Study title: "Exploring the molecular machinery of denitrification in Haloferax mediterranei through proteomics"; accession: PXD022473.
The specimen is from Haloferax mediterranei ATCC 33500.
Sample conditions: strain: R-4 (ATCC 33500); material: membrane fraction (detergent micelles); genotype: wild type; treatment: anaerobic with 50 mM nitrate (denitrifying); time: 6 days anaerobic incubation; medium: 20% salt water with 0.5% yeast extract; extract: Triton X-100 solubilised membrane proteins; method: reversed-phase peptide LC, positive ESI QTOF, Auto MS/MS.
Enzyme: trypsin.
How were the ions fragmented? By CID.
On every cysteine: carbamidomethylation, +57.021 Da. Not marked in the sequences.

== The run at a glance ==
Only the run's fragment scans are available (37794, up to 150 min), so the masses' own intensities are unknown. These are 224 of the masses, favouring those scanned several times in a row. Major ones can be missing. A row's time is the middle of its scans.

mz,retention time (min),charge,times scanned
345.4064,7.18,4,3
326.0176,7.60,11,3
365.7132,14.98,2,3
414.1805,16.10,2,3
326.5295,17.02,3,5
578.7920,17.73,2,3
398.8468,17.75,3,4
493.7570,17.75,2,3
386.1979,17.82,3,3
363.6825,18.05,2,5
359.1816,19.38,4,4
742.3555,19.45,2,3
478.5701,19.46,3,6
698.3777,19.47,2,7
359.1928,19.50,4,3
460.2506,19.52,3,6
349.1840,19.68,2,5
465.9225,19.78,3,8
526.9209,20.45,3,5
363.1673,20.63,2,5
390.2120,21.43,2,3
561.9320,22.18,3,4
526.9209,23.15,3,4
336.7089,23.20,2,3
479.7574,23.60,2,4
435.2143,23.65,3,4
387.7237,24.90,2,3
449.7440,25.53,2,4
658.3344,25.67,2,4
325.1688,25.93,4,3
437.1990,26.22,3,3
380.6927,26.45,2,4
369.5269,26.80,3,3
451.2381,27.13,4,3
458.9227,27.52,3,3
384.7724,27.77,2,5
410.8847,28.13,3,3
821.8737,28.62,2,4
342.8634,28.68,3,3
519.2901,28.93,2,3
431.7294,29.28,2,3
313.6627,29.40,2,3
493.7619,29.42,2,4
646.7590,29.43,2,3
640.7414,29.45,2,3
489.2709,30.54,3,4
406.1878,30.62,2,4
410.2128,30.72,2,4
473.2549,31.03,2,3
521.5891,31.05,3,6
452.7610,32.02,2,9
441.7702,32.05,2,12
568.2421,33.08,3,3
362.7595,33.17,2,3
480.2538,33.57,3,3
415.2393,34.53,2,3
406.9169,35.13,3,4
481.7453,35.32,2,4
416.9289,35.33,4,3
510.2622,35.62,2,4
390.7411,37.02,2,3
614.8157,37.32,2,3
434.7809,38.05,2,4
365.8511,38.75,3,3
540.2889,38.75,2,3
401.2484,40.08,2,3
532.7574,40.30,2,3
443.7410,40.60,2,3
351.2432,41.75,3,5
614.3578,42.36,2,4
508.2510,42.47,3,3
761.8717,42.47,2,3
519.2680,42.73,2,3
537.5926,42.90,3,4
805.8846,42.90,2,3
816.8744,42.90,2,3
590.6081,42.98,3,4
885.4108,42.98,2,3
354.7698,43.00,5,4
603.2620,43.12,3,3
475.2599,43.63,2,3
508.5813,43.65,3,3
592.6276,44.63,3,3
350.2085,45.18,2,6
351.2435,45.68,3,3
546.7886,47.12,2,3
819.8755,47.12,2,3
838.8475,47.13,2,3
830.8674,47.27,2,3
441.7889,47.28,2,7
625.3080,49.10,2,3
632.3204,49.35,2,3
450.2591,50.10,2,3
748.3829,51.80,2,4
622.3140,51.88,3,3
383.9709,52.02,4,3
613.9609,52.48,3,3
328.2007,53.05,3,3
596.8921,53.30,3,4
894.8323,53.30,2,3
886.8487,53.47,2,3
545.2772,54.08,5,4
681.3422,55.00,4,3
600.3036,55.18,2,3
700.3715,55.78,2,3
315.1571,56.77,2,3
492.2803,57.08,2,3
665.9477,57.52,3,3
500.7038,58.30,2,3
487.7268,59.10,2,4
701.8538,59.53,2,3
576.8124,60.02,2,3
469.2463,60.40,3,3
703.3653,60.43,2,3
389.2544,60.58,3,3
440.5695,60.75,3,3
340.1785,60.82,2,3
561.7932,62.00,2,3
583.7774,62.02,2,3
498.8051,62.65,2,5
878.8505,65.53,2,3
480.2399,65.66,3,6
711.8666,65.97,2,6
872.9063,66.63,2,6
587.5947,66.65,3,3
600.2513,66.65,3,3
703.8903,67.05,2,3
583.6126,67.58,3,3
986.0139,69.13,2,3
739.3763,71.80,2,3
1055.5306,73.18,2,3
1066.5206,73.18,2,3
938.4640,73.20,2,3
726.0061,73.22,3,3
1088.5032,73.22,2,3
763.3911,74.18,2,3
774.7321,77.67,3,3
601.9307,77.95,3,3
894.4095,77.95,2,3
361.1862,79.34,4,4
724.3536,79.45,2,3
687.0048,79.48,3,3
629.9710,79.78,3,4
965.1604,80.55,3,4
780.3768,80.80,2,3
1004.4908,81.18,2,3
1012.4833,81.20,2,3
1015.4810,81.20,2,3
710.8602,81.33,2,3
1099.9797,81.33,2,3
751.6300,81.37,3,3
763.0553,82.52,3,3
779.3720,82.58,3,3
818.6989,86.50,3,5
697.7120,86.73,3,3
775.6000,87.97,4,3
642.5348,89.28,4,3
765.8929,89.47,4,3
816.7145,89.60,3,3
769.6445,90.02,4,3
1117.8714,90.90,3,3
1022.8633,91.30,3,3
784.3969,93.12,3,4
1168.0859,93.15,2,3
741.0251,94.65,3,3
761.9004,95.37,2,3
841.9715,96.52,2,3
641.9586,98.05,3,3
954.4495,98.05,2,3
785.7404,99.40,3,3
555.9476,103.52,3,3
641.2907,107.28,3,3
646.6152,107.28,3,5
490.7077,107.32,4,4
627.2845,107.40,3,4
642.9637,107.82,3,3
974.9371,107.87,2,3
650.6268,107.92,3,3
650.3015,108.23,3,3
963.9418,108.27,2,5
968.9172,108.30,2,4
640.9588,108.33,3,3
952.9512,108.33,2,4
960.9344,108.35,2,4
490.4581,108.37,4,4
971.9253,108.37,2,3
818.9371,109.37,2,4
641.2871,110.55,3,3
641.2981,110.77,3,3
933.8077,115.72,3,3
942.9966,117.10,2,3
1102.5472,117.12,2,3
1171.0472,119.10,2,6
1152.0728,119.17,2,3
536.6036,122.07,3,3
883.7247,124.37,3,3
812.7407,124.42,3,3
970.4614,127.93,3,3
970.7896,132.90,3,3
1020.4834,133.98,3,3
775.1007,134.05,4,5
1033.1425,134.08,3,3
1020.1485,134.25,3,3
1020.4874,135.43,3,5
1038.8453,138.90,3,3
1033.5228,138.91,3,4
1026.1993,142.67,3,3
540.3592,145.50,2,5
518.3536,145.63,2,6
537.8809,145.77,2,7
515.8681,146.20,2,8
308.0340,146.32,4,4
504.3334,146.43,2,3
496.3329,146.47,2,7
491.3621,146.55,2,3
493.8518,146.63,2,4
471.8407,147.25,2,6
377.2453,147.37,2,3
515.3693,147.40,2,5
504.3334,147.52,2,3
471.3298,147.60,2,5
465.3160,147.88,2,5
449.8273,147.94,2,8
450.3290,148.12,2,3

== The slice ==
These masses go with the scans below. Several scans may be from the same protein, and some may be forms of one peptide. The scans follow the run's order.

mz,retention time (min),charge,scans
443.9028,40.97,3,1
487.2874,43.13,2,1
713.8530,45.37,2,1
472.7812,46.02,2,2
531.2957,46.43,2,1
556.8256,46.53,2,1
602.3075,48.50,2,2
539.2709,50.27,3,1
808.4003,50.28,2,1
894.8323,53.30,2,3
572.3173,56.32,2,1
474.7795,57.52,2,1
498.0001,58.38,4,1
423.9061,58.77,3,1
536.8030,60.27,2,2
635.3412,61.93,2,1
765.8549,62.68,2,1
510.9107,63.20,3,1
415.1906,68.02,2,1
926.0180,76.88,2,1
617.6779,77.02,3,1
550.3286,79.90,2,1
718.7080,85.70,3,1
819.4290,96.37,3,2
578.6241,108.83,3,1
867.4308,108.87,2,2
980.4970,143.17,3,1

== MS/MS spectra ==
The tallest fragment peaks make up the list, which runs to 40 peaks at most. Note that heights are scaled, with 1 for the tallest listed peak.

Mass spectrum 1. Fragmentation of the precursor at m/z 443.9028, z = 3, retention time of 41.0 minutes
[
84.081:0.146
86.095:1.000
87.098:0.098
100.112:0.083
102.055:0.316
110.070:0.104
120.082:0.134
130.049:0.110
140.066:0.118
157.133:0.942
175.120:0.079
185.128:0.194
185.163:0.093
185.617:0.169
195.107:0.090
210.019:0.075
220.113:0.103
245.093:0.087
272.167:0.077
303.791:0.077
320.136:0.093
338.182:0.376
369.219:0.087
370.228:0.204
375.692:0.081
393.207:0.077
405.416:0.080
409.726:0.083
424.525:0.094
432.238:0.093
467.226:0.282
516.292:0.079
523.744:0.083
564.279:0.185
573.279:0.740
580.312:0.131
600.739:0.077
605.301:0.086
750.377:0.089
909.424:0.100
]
Best match: AIVHAEELEYR - 99%
Assigned peaks:
  86.095 L/I immonium
  87.098 L/I immonium iso1
  102.055 E immonium
  110.070 H immonium
  157.133 a2
  175.120 y1
  185.128 b2
  338.182 y2
  375.692 b7 2+
  432.238 b8 2+
  467.226 y3
  523.744 y8 2+
  564.279 y9-H2O 2+
  573.279 y9 2+
  580.312 y4
  750.377 b7
  909.424 y7

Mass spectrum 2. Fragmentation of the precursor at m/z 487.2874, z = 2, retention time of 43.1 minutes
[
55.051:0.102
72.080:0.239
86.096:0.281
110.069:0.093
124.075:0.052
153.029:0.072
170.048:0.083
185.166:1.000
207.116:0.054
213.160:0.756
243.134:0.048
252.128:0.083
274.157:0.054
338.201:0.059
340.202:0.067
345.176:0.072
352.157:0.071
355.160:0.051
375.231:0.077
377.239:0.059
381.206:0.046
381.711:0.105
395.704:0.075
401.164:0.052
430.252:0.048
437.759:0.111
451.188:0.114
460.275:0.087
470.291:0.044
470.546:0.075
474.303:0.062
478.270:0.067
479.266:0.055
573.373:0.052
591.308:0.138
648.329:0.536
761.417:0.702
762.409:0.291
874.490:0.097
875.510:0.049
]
Best match: VLLGSVTER - 99%
Assigned peaks:
  72.080 V immonium
  86.096 L/I immonium
  185.166 a2
  213.160 b2
  345.176 internal GSVT
  381.206 y7 2+
  437.759 y8 2+
  470.291 b5
  591.308 y5
  648.329 y6
  761.417 y7
  874.490 y8

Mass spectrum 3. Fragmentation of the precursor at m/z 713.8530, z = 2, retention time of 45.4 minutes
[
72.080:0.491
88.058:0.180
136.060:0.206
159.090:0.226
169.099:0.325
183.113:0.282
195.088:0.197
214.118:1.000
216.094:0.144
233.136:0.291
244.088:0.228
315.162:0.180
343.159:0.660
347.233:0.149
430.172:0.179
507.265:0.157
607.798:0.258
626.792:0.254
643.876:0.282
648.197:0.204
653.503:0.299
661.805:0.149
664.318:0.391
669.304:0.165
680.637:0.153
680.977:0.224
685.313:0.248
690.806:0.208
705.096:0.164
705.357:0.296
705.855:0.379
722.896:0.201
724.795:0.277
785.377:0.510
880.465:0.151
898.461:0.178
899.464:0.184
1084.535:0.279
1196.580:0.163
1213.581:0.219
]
Best match: VNEWIDEGHLSK - 99%
Assigned peaks:
  72.080 V immonium
  159.090 W immonium
  195.088 internal GH
  214.118 b2
  315.162 a3
  343.159 b3
  347.233 y3
  430.172 internal NEW
  664.318 y11 2+
  785.377 y7
  880.465 y8-H2O
  898.461 y8
  899.464 y8 iso1
  1084.535 y9
  1213.581 y10

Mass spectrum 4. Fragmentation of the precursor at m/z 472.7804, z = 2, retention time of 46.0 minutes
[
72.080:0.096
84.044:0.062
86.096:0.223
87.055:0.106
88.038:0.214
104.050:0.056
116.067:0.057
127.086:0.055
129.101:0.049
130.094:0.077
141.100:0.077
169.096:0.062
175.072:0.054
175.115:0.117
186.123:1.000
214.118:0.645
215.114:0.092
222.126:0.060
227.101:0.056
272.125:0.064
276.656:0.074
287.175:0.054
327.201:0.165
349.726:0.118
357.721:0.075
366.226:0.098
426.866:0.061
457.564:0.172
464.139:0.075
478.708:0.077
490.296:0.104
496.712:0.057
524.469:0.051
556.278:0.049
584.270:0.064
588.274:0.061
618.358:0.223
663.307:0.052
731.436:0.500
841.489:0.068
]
Best match: NVIQTLTR - 90%
Assigned peaks:
  72.080 V immonium
  84.044 Q-NH3 immonium
  86.096 L/I immonium
  87.055 a1
  186.123 a2
  214.118 b2
  327.201 b3
  366.226 y6 2+
  490.296 y4
  618.358 y5
  731.436 y6

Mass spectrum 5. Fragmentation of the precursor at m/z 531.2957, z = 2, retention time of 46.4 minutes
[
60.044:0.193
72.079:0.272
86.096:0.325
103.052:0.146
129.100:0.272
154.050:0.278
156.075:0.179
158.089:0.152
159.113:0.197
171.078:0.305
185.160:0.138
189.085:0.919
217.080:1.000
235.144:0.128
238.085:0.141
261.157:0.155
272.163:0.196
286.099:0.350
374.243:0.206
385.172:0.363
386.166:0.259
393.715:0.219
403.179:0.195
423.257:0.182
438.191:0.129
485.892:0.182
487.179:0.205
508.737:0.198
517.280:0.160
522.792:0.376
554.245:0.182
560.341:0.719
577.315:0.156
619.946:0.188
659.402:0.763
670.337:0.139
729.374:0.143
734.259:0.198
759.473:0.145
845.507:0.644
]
Best match: SESVVSVLNK - 99%
Assigned peaks:
  60.044 a1
  72.079 V immonium
  86.096 L/I immonium
  129.100 y1-H2O
  189.085 a2
  217.080 b2
  261.157 y2
  272.163 y5-NH3 2+
  286.099 b3-H2O
  374.243 y3
  385.172 b4-H2O
  403.179 b4
  423.257 y8 2+
  522.792 prec-NH3 2+
  560.341 y5
  659.402 y6
  670.337 b7-H2O
  845.507 y8

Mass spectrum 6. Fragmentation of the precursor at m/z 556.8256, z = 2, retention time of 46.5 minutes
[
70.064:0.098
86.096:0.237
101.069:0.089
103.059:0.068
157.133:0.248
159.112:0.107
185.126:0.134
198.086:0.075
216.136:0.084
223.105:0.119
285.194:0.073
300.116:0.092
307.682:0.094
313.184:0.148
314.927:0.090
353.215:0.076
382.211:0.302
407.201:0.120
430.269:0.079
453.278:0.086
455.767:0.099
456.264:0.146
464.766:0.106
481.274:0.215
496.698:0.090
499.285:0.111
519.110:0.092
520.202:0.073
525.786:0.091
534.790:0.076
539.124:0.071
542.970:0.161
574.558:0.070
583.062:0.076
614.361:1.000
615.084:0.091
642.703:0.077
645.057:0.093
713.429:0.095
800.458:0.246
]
Best match: ALQSVPSALAR - 99%
Assigned peaks:
  70.064 P immonium
  86.096 L/I immonium
  157.133 a2
  185.126 b2
  285.194 a3
  307.682 y6 2+
  313.184 b3
  382.211 b4-H2O
  430.269 y4
  455.767 y9-H2O 2+
  464.766 y9 2+
  481.274 b5-H2O
  499.285 b5
  614.361 y6
  713.429 y7
  800.458 y8

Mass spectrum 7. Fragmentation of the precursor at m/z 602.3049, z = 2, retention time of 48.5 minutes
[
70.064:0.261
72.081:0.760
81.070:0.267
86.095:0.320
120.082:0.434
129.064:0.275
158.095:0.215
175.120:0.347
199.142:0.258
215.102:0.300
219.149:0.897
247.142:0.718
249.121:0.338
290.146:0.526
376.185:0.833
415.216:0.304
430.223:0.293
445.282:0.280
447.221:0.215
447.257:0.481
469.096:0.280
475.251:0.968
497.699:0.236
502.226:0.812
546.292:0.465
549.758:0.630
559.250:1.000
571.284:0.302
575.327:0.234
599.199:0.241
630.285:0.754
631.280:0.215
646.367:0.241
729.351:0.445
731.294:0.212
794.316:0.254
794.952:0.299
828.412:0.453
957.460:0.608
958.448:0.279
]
Best match: VFEVVAGPDDR - 99%
Assigned peaks:
  70.064 P immonium
  72.081 V immonium
  120.082 F immonium
  129.064 internal AG
  158.095 y1-NH3
  175.120 y1
  199.142 internal VV
  219.149 a2
  247.142 b2
  290.146 y2
  376.185 b3
  447.257 a4
  475.251 b4
  502.226 y4
  559.250 y5
  630.285 y6
  729.351 y7
  828.412 y8
  957.460 y9

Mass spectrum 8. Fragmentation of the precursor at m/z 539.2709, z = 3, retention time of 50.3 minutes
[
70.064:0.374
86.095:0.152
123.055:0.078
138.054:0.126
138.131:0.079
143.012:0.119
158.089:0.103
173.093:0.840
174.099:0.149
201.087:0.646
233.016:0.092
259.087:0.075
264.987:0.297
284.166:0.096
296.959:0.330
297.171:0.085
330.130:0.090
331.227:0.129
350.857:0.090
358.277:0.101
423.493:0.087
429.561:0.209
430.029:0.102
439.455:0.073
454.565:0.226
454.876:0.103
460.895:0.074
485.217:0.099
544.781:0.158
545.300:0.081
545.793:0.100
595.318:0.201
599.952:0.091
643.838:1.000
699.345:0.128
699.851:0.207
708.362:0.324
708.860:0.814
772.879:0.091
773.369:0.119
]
Best match: AEEPTSLEEIADRR - 90%
Assigned peaks:
  70.064 P immonium
  86.095 L/I immonium
  173.093 a2
  201.087 b2
  330.130 b3
  429.561 y11 3+
  544.781 y9 2+
  595.318 y10 2+
  643.838 y11 2+
  699.345 y12-H2O 2+
  699.851 y12-NH3 2+
  708.362 y12 2+
  772.879 y13 2+

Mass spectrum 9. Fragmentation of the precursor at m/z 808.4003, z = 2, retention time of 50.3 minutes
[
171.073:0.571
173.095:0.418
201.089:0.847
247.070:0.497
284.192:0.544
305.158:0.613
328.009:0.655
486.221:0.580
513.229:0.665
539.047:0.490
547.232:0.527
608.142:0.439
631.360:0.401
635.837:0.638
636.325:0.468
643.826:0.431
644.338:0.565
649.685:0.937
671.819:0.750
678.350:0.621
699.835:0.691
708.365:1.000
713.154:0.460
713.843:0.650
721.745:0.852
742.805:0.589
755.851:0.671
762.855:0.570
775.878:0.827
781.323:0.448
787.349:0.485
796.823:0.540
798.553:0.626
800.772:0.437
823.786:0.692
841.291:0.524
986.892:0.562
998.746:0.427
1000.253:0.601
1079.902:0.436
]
Same neutral mass as scan 8, in a different charge state and at about the same time. Recurring here: that scan's b2, y11 2+ and y12 2+.
Best match: AEEPTSLEEIADRR - 60%; anything else - 40%
Assigned peaks:
  173.095 a2
  201.089 b2
  643.826 y11 2+
  699.835 y12-NH3 2+
  708.365 y12 2+

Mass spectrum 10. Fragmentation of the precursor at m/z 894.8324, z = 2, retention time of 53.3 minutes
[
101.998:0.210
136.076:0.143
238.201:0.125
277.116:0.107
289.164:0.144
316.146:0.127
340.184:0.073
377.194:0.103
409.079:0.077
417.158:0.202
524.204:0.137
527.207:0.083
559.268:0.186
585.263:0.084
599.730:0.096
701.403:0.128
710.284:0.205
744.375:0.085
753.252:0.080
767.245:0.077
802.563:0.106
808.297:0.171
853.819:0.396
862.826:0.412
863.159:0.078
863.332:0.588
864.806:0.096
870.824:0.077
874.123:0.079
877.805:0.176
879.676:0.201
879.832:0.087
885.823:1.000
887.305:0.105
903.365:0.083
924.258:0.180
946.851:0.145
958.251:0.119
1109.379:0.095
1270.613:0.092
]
Best match: unknown

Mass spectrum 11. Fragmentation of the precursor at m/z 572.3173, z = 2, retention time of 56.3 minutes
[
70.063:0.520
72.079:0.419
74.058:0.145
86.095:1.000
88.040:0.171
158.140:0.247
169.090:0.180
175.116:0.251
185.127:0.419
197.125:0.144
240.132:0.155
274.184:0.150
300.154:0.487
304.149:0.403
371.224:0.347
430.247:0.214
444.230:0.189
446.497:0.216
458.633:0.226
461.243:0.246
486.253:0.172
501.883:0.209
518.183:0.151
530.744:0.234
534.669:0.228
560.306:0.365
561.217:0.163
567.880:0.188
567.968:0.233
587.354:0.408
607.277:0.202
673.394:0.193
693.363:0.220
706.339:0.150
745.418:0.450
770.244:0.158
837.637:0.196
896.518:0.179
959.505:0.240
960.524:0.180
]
Best match: LADVSAAEVLR - 90%
Assigned peaks:
  72.079 V immonium
  86.095 L/I immonium
  88.040 D immonium
  175.116 y1
  185.127 b2
  300.154 b3
  486.253 b5
  587.354 y5
  745.418 y7
  959.505 y9

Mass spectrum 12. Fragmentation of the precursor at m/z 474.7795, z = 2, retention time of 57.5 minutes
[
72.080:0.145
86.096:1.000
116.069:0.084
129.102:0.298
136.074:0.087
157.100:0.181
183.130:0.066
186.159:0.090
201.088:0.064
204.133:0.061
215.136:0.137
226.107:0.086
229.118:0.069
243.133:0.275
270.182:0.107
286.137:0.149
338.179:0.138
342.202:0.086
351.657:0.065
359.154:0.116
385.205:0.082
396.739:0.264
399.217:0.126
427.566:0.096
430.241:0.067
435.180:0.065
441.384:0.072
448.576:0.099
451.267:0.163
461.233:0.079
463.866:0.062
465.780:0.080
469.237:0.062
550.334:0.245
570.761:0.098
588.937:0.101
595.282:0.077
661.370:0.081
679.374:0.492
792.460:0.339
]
Best match: GVIEVIYR - 99%
Assigned peaks:
  72.080 V immonium
  86.096 L/I immonium
  129.102 a2
  136.074 Y immonium
  157.100 b2
  215.136 internal IE-CO
  229.118 internal EV
  243.133 internal IE
  270.182 b3
  338.179 y2
  342.202 internal VIE
  396.739 y6 2+
  399.217 b4
  451.267 y3
  465.780 prec-H2O 2+
  550.334 y4
  661.370 y5-H2O
  679.374 y5
  792.460 y6

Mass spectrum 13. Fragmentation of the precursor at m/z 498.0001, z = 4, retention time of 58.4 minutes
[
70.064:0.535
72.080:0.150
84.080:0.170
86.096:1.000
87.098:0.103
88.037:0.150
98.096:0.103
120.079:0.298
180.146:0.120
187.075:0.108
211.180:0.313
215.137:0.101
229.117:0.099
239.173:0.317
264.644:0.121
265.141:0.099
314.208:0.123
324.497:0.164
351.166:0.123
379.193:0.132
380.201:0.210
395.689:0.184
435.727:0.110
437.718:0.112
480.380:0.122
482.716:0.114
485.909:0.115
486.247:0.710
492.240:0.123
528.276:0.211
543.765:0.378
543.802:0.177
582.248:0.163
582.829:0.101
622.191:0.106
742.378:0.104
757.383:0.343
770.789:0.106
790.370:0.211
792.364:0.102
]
Best match: LREEFDIDPDVDDVRR - 90%
Assigned peaks:
  70.064 P immonium
  72.080 V immonium
  86.096 L/I immonium
  87.098 L/I immonium iso1
  120.079 F immonium
  229.117 internal DI
  264.644 b4 2+
  324.497 y8 3+
  395.689 b6 2+
  437.718 y7 2+
  486.247 y8 2+
  528.276 b4
  543.765 y9 2+
  742.378 y6-NH3
  790.370 b6

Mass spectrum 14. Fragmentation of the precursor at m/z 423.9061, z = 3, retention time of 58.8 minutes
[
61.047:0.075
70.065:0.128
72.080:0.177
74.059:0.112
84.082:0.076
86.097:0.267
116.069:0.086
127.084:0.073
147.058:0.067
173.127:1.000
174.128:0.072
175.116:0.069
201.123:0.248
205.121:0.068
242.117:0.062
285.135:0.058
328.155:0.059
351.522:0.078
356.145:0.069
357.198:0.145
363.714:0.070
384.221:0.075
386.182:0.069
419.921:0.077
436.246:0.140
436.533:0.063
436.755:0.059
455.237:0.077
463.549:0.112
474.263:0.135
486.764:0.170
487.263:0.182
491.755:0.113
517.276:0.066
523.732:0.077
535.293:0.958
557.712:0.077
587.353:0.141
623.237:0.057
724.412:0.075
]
Best match: TVPTFHLAVER - 99%
Assigned peaks:
  70.065 P immonium
  72.080 V immonium
  74.059 a1
  86.097 L/I immonium
  173.127 a2
  175.116 y1
  201.123 b2
  285.135 internal FH
  357.198 y9 3+
  386.182 internal TFH
  436.246 y7 2+
  474.263 y4
  486.764 y8 2+
  487.263 y8 2+ iso1
  535.293 y9 2+
  587.353 y5
  724.412 y6

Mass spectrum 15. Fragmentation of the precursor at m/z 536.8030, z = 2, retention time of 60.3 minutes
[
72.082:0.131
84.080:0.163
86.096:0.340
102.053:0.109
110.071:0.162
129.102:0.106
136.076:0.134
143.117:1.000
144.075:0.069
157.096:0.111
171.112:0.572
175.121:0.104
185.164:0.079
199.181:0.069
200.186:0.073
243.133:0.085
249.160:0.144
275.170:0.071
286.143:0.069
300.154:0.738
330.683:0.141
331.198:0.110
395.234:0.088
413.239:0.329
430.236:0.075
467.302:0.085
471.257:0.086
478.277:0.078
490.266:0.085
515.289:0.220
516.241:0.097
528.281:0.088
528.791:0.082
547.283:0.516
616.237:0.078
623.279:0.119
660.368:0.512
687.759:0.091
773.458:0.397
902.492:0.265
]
Best match: GIEIIGDVTR - 99%
Assigned peaks:
  72.082 V immonium
  86.096 L/I immonium
  143.117 a2
  171.112 b2
  175.121 y1
  243.133 internal IE
  300.154 b3
  330.683 y6 2+
  395.234 b4-H2O
  413.239 b4
  490.266 y4
  528.281 prec-NH3 2+
  547.283 y5
  660.368 y6
  773.458 y7
  902.492 y8

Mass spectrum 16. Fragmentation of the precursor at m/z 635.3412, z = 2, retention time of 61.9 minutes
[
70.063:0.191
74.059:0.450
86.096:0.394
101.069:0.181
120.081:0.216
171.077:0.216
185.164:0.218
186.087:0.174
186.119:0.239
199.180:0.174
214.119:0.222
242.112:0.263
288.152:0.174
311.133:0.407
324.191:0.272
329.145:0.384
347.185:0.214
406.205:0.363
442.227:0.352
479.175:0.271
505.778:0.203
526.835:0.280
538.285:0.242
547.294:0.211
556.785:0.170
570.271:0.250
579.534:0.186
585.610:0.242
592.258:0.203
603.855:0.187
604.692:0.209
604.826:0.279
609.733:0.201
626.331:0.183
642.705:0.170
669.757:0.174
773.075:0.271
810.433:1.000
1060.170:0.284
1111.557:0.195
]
Best match: GTTSLSTFISAGK - 60%; anything else - 40%
Assigned peaks:
  74.059 T immonium
  86.096 L/I immonium
  120.081 F immonium
  242.112 b3-H2O
  329.145 b4-H2O
  442.227 b5-H2O
  505.778 y10 2+
  547.294 y11-H2O 2+
  626.331 prec-H2O 2+
  810.433 y8

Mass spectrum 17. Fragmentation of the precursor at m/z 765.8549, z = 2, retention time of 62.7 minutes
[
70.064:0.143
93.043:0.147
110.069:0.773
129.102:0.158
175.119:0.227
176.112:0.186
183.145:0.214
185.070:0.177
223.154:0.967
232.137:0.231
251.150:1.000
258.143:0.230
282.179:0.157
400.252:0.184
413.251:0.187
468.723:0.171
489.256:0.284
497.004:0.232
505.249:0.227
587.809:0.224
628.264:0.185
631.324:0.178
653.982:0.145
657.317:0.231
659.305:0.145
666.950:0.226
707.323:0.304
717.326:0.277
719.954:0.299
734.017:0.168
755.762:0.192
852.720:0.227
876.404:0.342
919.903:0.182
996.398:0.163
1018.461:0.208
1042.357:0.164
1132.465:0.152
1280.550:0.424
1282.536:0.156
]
Best match: HIDFDSVPDLCGR - 99%
Assigned peaks:
  70.064 P immonium
  110.069 H immonium
  175.119 y1
  223.154 a2
  232.137 y2
  251.150 b2
  505.249 y4
  628.264 b5
  717.326 y6
  1018.461 y9
  1280.550 y11

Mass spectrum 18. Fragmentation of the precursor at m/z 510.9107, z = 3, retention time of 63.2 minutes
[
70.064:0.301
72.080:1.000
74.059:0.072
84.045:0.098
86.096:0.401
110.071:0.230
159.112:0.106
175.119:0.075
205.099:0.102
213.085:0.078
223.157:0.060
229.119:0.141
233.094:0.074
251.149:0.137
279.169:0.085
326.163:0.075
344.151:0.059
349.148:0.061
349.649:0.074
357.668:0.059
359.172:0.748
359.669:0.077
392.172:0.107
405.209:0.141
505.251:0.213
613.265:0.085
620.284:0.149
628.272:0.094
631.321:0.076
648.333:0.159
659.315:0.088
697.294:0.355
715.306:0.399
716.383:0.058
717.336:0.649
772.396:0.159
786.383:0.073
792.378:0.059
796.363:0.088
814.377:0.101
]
Same neutral mass as scan 17, at another charge. The peaks in common include scan 17's b2, b5, y1, y4 and y6.
Best match: HIDFDSVPDLCGR - 90%
Assigned peaks:
  70.064 P immonium
  72.080 V immonium
  86.096 L/I immonium
  110.071 H immonium
  175.119 y1
  213.085 internal PD
  223.157 a2
  229.119 internal ID
  251.149 b2
  349.148 b6-H2O 2+
  359.172 y6 2+
  392.172 y3
  505.251 y4
  620.284 y5
  628.272 b5
  697.294 b6-H2O
  715.306 b6
  717.336 y6
  786.383 a7
  796.363 b7-H2O
  814.377 b7
Further peaks fit a co-eluting peptide: TGLSHYLLGSVTER, charge 3, m/z 511.61; its peaks: y3 405.209, y6 648.333, b6 659.315, b7 772.396

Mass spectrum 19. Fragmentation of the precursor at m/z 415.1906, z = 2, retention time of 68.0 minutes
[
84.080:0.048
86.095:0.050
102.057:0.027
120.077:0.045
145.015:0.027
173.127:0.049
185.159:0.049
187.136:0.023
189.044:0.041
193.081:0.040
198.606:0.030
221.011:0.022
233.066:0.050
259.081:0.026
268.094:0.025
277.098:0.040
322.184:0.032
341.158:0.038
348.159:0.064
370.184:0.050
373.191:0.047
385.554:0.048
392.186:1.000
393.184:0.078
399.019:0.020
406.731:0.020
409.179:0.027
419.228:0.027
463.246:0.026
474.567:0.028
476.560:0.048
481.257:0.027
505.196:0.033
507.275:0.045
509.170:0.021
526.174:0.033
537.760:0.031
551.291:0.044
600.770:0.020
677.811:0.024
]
Best match: unknown

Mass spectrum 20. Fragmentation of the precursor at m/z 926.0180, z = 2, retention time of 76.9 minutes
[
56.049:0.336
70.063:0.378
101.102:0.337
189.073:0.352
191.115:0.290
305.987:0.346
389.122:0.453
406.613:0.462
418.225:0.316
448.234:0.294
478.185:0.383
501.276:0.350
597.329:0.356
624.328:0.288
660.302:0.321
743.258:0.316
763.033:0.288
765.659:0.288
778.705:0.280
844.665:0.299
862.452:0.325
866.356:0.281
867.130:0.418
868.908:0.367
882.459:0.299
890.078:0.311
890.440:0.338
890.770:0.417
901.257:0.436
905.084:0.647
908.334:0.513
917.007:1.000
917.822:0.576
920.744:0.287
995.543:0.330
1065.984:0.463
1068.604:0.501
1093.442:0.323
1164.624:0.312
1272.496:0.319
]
Best match: KPEELWVIQINPQTR - 90%
Assigned peaks:
  70.063 P immonium
  501.276 y4
  597.329 b5
  882.459 b7
  917.007 prec-H2O 2+
  995.543 b8
  1068.604 y9

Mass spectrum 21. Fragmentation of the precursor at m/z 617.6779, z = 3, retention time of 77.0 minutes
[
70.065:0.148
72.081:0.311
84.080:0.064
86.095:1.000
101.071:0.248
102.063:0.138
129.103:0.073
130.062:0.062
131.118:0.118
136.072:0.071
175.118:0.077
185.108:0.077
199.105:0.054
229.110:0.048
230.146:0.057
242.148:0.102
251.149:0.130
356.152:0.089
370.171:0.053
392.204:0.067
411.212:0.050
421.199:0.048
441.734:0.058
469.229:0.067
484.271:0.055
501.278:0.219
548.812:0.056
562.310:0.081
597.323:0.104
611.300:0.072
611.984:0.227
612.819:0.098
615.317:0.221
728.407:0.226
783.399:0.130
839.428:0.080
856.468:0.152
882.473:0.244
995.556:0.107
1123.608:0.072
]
Same neutral mass as scan 20, at another charge and at about the same time. The peaks in common include scan 20's b5, b7, b8 and y4.
Best match: KPEELWVIQINPQTR - 99%
Assigned peaks:
  70.065 P immonium
  72.081 V immonium
  84.080 K-NH3 immonium
  86.095 L/I immonium
  101.071 Q immonium
  175.118 y1
  242.148 internal IQ
  392.204 b6 2+
  441.734 b7 2+
  469.229 internal PEEL
  501.278 y4
  562.310 b9 2+
  597.323 b5
  615.317 y5
  728.407 y6
  783.399 b6
  839.428 y7-NH3
  856.468 y7
  882.473 b7
  995.556 b8
  1123.608 b9

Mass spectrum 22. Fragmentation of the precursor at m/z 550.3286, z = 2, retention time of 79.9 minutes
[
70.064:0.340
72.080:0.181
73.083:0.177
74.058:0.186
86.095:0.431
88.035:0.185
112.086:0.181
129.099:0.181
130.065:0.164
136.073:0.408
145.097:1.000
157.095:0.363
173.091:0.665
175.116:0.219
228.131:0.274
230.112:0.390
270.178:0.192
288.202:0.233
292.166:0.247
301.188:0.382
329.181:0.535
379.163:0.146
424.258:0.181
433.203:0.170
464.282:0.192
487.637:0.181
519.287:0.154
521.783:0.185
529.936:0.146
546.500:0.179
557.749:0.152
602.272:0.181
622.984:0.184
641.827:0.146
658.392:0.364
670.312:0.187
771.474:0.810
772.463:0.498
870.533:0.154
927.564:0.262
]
Best match: TAGVLQELLR - 99%
Assigned peaks:
  72.080 V immonium
  86.095 L/I immonium
  112.086 R-NH3 immonium
  145.097 a2
  157.095 internal GV
  173.091 b2
  175.116 y1
  228.131 internal AGV
  230.112 b3
  270.178 internal GVL
  288.202 y2
  301.188 a4
  329.181 b4
  424.258 b5-H2O
  464.282 y8 2+
  658.392 y5
  771.474 y6
  870.533 y7
  927.564 y8

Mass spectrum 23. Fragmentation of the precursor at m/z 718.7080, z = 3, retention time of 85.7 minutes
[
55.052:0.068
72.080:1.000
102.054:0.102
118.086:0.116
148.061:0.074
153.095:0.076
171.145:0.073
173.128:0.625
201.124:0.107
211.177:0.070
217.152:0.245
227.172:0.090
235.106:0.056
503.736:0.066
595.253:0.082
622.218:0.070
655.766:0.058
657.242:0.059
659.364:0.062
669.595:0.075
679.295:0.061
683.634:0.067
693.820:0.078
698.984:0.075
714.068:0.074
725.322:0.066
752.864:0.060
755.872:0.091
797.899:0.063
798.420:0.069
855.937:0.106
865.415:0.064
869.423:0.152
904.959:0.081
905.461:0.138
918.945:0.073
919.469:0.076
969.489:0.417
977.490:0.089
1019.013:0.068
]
Best match: TVPTFHLAVERDEVDVEVV - 90%
Assigned peaks:
  72.080 V immonium
  102.054 E immonium
  118.086 y1
  173.128 a2
  201.124 b2
  217.152 y2
  659.364 y6
  797.899 b14 2+
  904.959 b16 2+
  905.461 b16 2+ iso1
  969.489 b17 2+
  977.490 y17 2+
  1019.013 b18 2+

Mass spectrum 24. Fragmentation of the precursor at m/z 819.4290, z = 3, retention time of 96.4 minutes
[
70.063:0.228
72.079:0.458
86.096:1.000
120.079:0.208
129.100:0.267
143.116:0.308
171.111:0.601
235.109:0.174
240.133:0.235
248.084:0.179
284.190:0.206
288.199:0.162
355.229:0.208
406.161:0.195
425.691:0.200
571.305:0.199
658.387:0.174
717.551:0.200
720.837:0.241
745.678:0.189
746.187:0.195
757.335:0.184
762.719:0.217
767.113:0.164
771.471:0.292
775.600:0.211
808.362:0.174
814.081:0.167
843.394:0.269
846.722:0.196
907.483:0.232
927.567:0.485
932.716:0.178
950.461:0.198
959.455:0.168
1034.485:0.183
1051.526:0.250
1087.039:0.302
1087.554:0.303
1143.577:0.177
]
Compared with scan 22, this peptide measures about 1356.62 Da heavier. Shared peaks include scan 22's y2, y5, y6 and y8.
Best match: VAIACQGGGSHTAFTAGVLQELLR - 90%
Assigned peaks:
  72.079 V immonium
  86.096 L/I immonium
  120.079 F immonium
  143.116 a2
  171.111 b2
  288.199 y2
  355.229 b4
  658.387 y5
  720.837 b15-H2O 2+
  762.719 y22 3+
  771.471 y6
  843.394 b18 2+
  907.483 y18 2+
  927.567 y8
  1051.526 y20 2+
  1087.039 y21 2+
  1143.577 y22 2+

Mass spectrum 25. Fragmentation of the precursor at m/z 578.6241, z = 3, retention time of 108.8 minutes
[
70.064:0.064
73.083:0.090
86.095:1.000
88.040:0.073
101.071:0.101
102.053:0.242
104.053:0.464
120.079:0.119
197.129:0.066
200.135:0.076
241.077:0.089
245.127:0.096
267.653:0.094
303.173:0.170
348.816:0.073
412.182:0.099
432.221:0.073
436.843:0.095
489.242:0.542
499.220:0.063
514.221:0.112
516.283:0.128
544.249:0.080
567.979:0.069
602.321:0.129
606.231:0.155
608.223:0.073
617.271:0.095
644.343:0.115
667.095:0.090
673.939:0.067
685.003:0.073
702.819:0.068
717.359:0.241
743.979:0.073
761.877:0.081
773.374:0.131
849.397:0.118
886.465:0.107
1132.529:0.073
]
Best match: SPAFLQELMDLGEQR - 99%
Assigned peaks:
  70.064 P immonium
  86.095 L/I immonium
  88.040 D immonium
  101.071 Q immonium
  104.053 M immonium
  120.079 F immonium
  245.127 y4 2+
  303.173 y2
  432.221 y3
  489.242 y4
  516.283 b5
  602.321 y5
  644.343 b6
  717.359 y6
  773.374 b7
  886.465 b8
  1132.529 b10

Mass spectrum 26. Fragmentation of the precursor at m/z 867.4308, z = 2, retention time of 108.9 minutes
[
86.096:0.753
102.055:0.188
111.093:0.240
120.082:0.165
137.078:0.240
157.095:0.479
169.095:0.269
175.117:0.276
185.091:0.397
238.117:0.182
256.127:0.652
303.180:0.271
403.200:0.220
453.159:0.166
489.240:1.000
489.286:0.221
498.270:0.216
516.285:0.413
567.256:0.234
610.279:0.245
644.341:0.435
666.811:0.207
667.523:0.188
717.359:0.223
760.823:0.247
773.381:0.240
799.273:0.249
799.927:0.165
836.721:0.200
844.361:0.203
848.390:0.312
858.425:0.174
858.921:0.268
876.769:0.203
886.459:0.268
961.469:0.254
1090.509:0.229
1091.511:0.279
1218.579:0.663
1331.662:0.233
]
Same neutral mass as scan 25, in a different charge state and at about the same time. Shared peaks include that scan's b5, b6, b7, b8, y2, y4 and y6.
Best match: SPAFLQELMDLGEQR - 99%
Assigned peaks:
  86.096 L/I immonium
  102.055 E immonium
  120.082 F immonium
  157.095 a2
  169.095 internal PA
  175.117 y1
  185.091 b2
  238.117 b3-H2O
  256.127 b3
  303.180 y2
  403.200 b4
  489.240 y4
  498.270 b5-H2O
  516.285 b5
  644.341 b6
  717.359 y6
  773.381 b7
  848.390 y7
  858.425 prec-H2O 2+
  858.921 prec-NH3 2+
  886.459 b8
  961.469 y8
  1090.509 y9
  1091.511 y9 iso1
  1218.579 y10
  1331.662 y11

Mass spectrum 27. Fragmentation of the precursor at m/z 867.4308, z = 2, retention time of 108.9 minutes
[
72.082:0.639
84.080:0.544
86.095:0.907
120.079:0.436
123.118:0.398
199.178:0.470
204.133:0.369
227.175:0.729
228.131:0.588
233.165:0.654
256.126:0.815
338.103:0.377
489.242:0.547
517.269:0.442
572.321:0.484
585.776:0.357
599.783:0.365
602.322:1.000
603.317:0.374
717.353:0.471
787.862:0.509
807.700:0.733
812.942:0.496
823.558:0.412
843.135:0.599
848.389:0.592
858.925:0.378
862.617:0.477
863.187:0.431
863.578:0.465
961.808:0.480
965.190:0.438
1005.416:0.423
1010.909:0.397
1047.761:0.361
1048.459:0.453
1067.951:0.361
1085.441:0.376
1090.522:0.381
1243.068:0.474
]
Same precursor as scan 26 and at about the same time. Shared peaks include scan 26's b3, y4, y6, y7 and y9.
Best match: SPAFLQELMDLGEQR - 90%
Assigned peaks:
  86.095 L/I immonium
  120.079 F immonium
  228.131 a3
  256.126 b3
  489.242 y4
  602.322 y5
  717.353 y6
  848.389 y7
  858.925 prec-NH3 2+
  1090.522 y9

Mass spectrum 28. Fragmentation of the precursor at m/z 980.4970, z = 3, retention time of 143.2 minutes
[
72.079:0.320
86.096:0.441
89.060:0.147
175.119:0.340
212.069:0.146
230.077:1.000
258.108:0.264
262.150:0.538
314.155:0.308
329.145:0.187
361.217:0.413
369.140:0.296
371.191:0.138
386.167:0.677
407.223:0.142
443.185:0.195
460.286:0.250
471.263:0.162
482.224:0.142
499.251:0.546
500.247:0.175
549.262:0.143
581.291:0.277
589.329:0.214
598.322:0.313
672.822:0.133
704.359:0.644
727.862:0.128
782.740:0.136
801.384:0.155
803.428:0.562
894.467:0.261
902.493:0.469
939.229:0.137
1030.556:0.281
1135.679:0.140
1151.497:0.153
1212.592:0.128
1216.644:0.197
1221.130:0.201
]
Best match: DNVGIVGGTVLEALEQEGQQVVDEVVSR - 90%
Assigned peaks:
  72.079 V immonium
  86.096 L/I immonium
  175.119 y1
  212.069 b2-H2O
  230.077 b2
  258.108 internal EQ
  262.150 y2
  329.145 b3
  361.217 y3
  369.140 b4-NH3
  371.191 internal LEQ
  386.167 b4
  443.185 internal QEGQ
  460.286 y4
  482.224 b5-NH3
  499.251 b5
  581.291 b6-NH3
  589.329 y5
  598.322 b6
  704.359 y6
  727.862 y13-H2O 2+
  801.384 y14 2+
  803.428 y7
  894.467 b10-H2O
  902.493 y8
  1030.556 y9
  1221.130 y23 2+

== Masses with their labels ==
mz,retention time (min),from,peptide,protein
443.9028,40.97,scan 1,AIVHAEELEYR,kinA6
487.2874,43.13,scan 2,VLLGSVTER,usp1
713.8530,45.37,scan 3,VNEWIDEGHLSK,rssA
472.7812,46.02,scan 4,NVIQTLTR,kinA6
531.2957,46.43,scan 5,SESVVSVLNK,Uncharacterized protein (I3R4L2)
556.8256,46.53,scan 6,ALQSVPSALAR,DUF7847 domain-containing protein (I3R9J8)
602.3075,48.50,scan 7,VFEVVAGPDDR,Uncharacterized protein (I3R4L2)
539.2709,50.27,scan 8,AEEPTSLEEIADRR,rssA
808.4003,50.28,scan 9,AEEPTSLEEIADRR (uncertain),"rssA, if the peptide is right"
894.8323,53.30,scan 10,unknown,-
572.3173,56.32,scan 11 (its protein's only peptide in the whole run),LADVSAAEVLR,Nucleoside deaminase (I3R7G0) (rests on one peptide)
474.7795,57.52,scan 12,GVIEVIYR,Uncharacterized protein (I3R4L2)
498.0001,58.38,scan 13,LREEFDIDPDVDDVRR,Uncharacterized protein (I3R4L2)
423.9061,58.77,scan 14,TVPTFHLAVER,Uncharacterized protein (I3R4L2)
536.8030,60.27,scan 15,GIEIIGDVTR,usp1
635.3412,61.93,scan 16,GTTSLSTFISAGK (uncertain),"DUF7847 domain-containing protein (I3R9J8), if the peptide is right"
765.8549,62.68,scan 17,HIDFDSVPDLCGR,rssA
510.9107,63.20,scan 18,HIDFDSVPDLCGR,rssA
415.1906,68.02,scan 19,unknown,-
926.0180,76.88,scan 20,KPEELWVIQINPQTR,rssA
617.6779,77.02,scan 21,KPEELWVIQINPQTR,rssA
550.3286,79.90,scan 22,TAGVLQELLR,rssA
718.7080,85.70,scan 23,TVPTFHLAVERDEVDVEVV,Uncharacterized protein (I3R4L2)
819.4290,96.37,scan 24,VAIACQGGGSHTAFTAGVLQELLR,rssA
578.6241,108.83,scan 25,SPAFLQELMDLGEQR,rssA
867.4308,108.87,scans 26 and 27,SPAFLQELMDLGEQR,rssA
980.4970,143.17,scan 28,DNVGIVGGTVLEALEQEGQQVVDEVVSR,usp1

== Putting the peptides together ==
- Scans 1 and 4: 2 peptides of Histidine kinase (kinA6, I3R9Y4). These scans cover residues 150-160 and 221-228 of its 393 residues.
- Scans 2, 15 and 28: 3 peptides of Universal stress protein (usp1, I3R429). These scans cover residues 44-71, 76-85 and 117-125 of its 141 residues.
- Scans 3, 8, 17, 18, 20, 21, 22, 24, 25, 26 and 27: 7 peptides of Patatin (rssA, I3RBH0). These scans cover residues 9-32, 131-143, 215-243, 262-273 and 299-313 of its 321 residues. Scan 9 may belong here too.
- Scans 5, 7, 12, 13, 14 and 23: 6 peptides of Uncharacterized protein (HFX_1464, I3R4L2). These scans cover residues 95-131 and 140-166 of its 166 residues.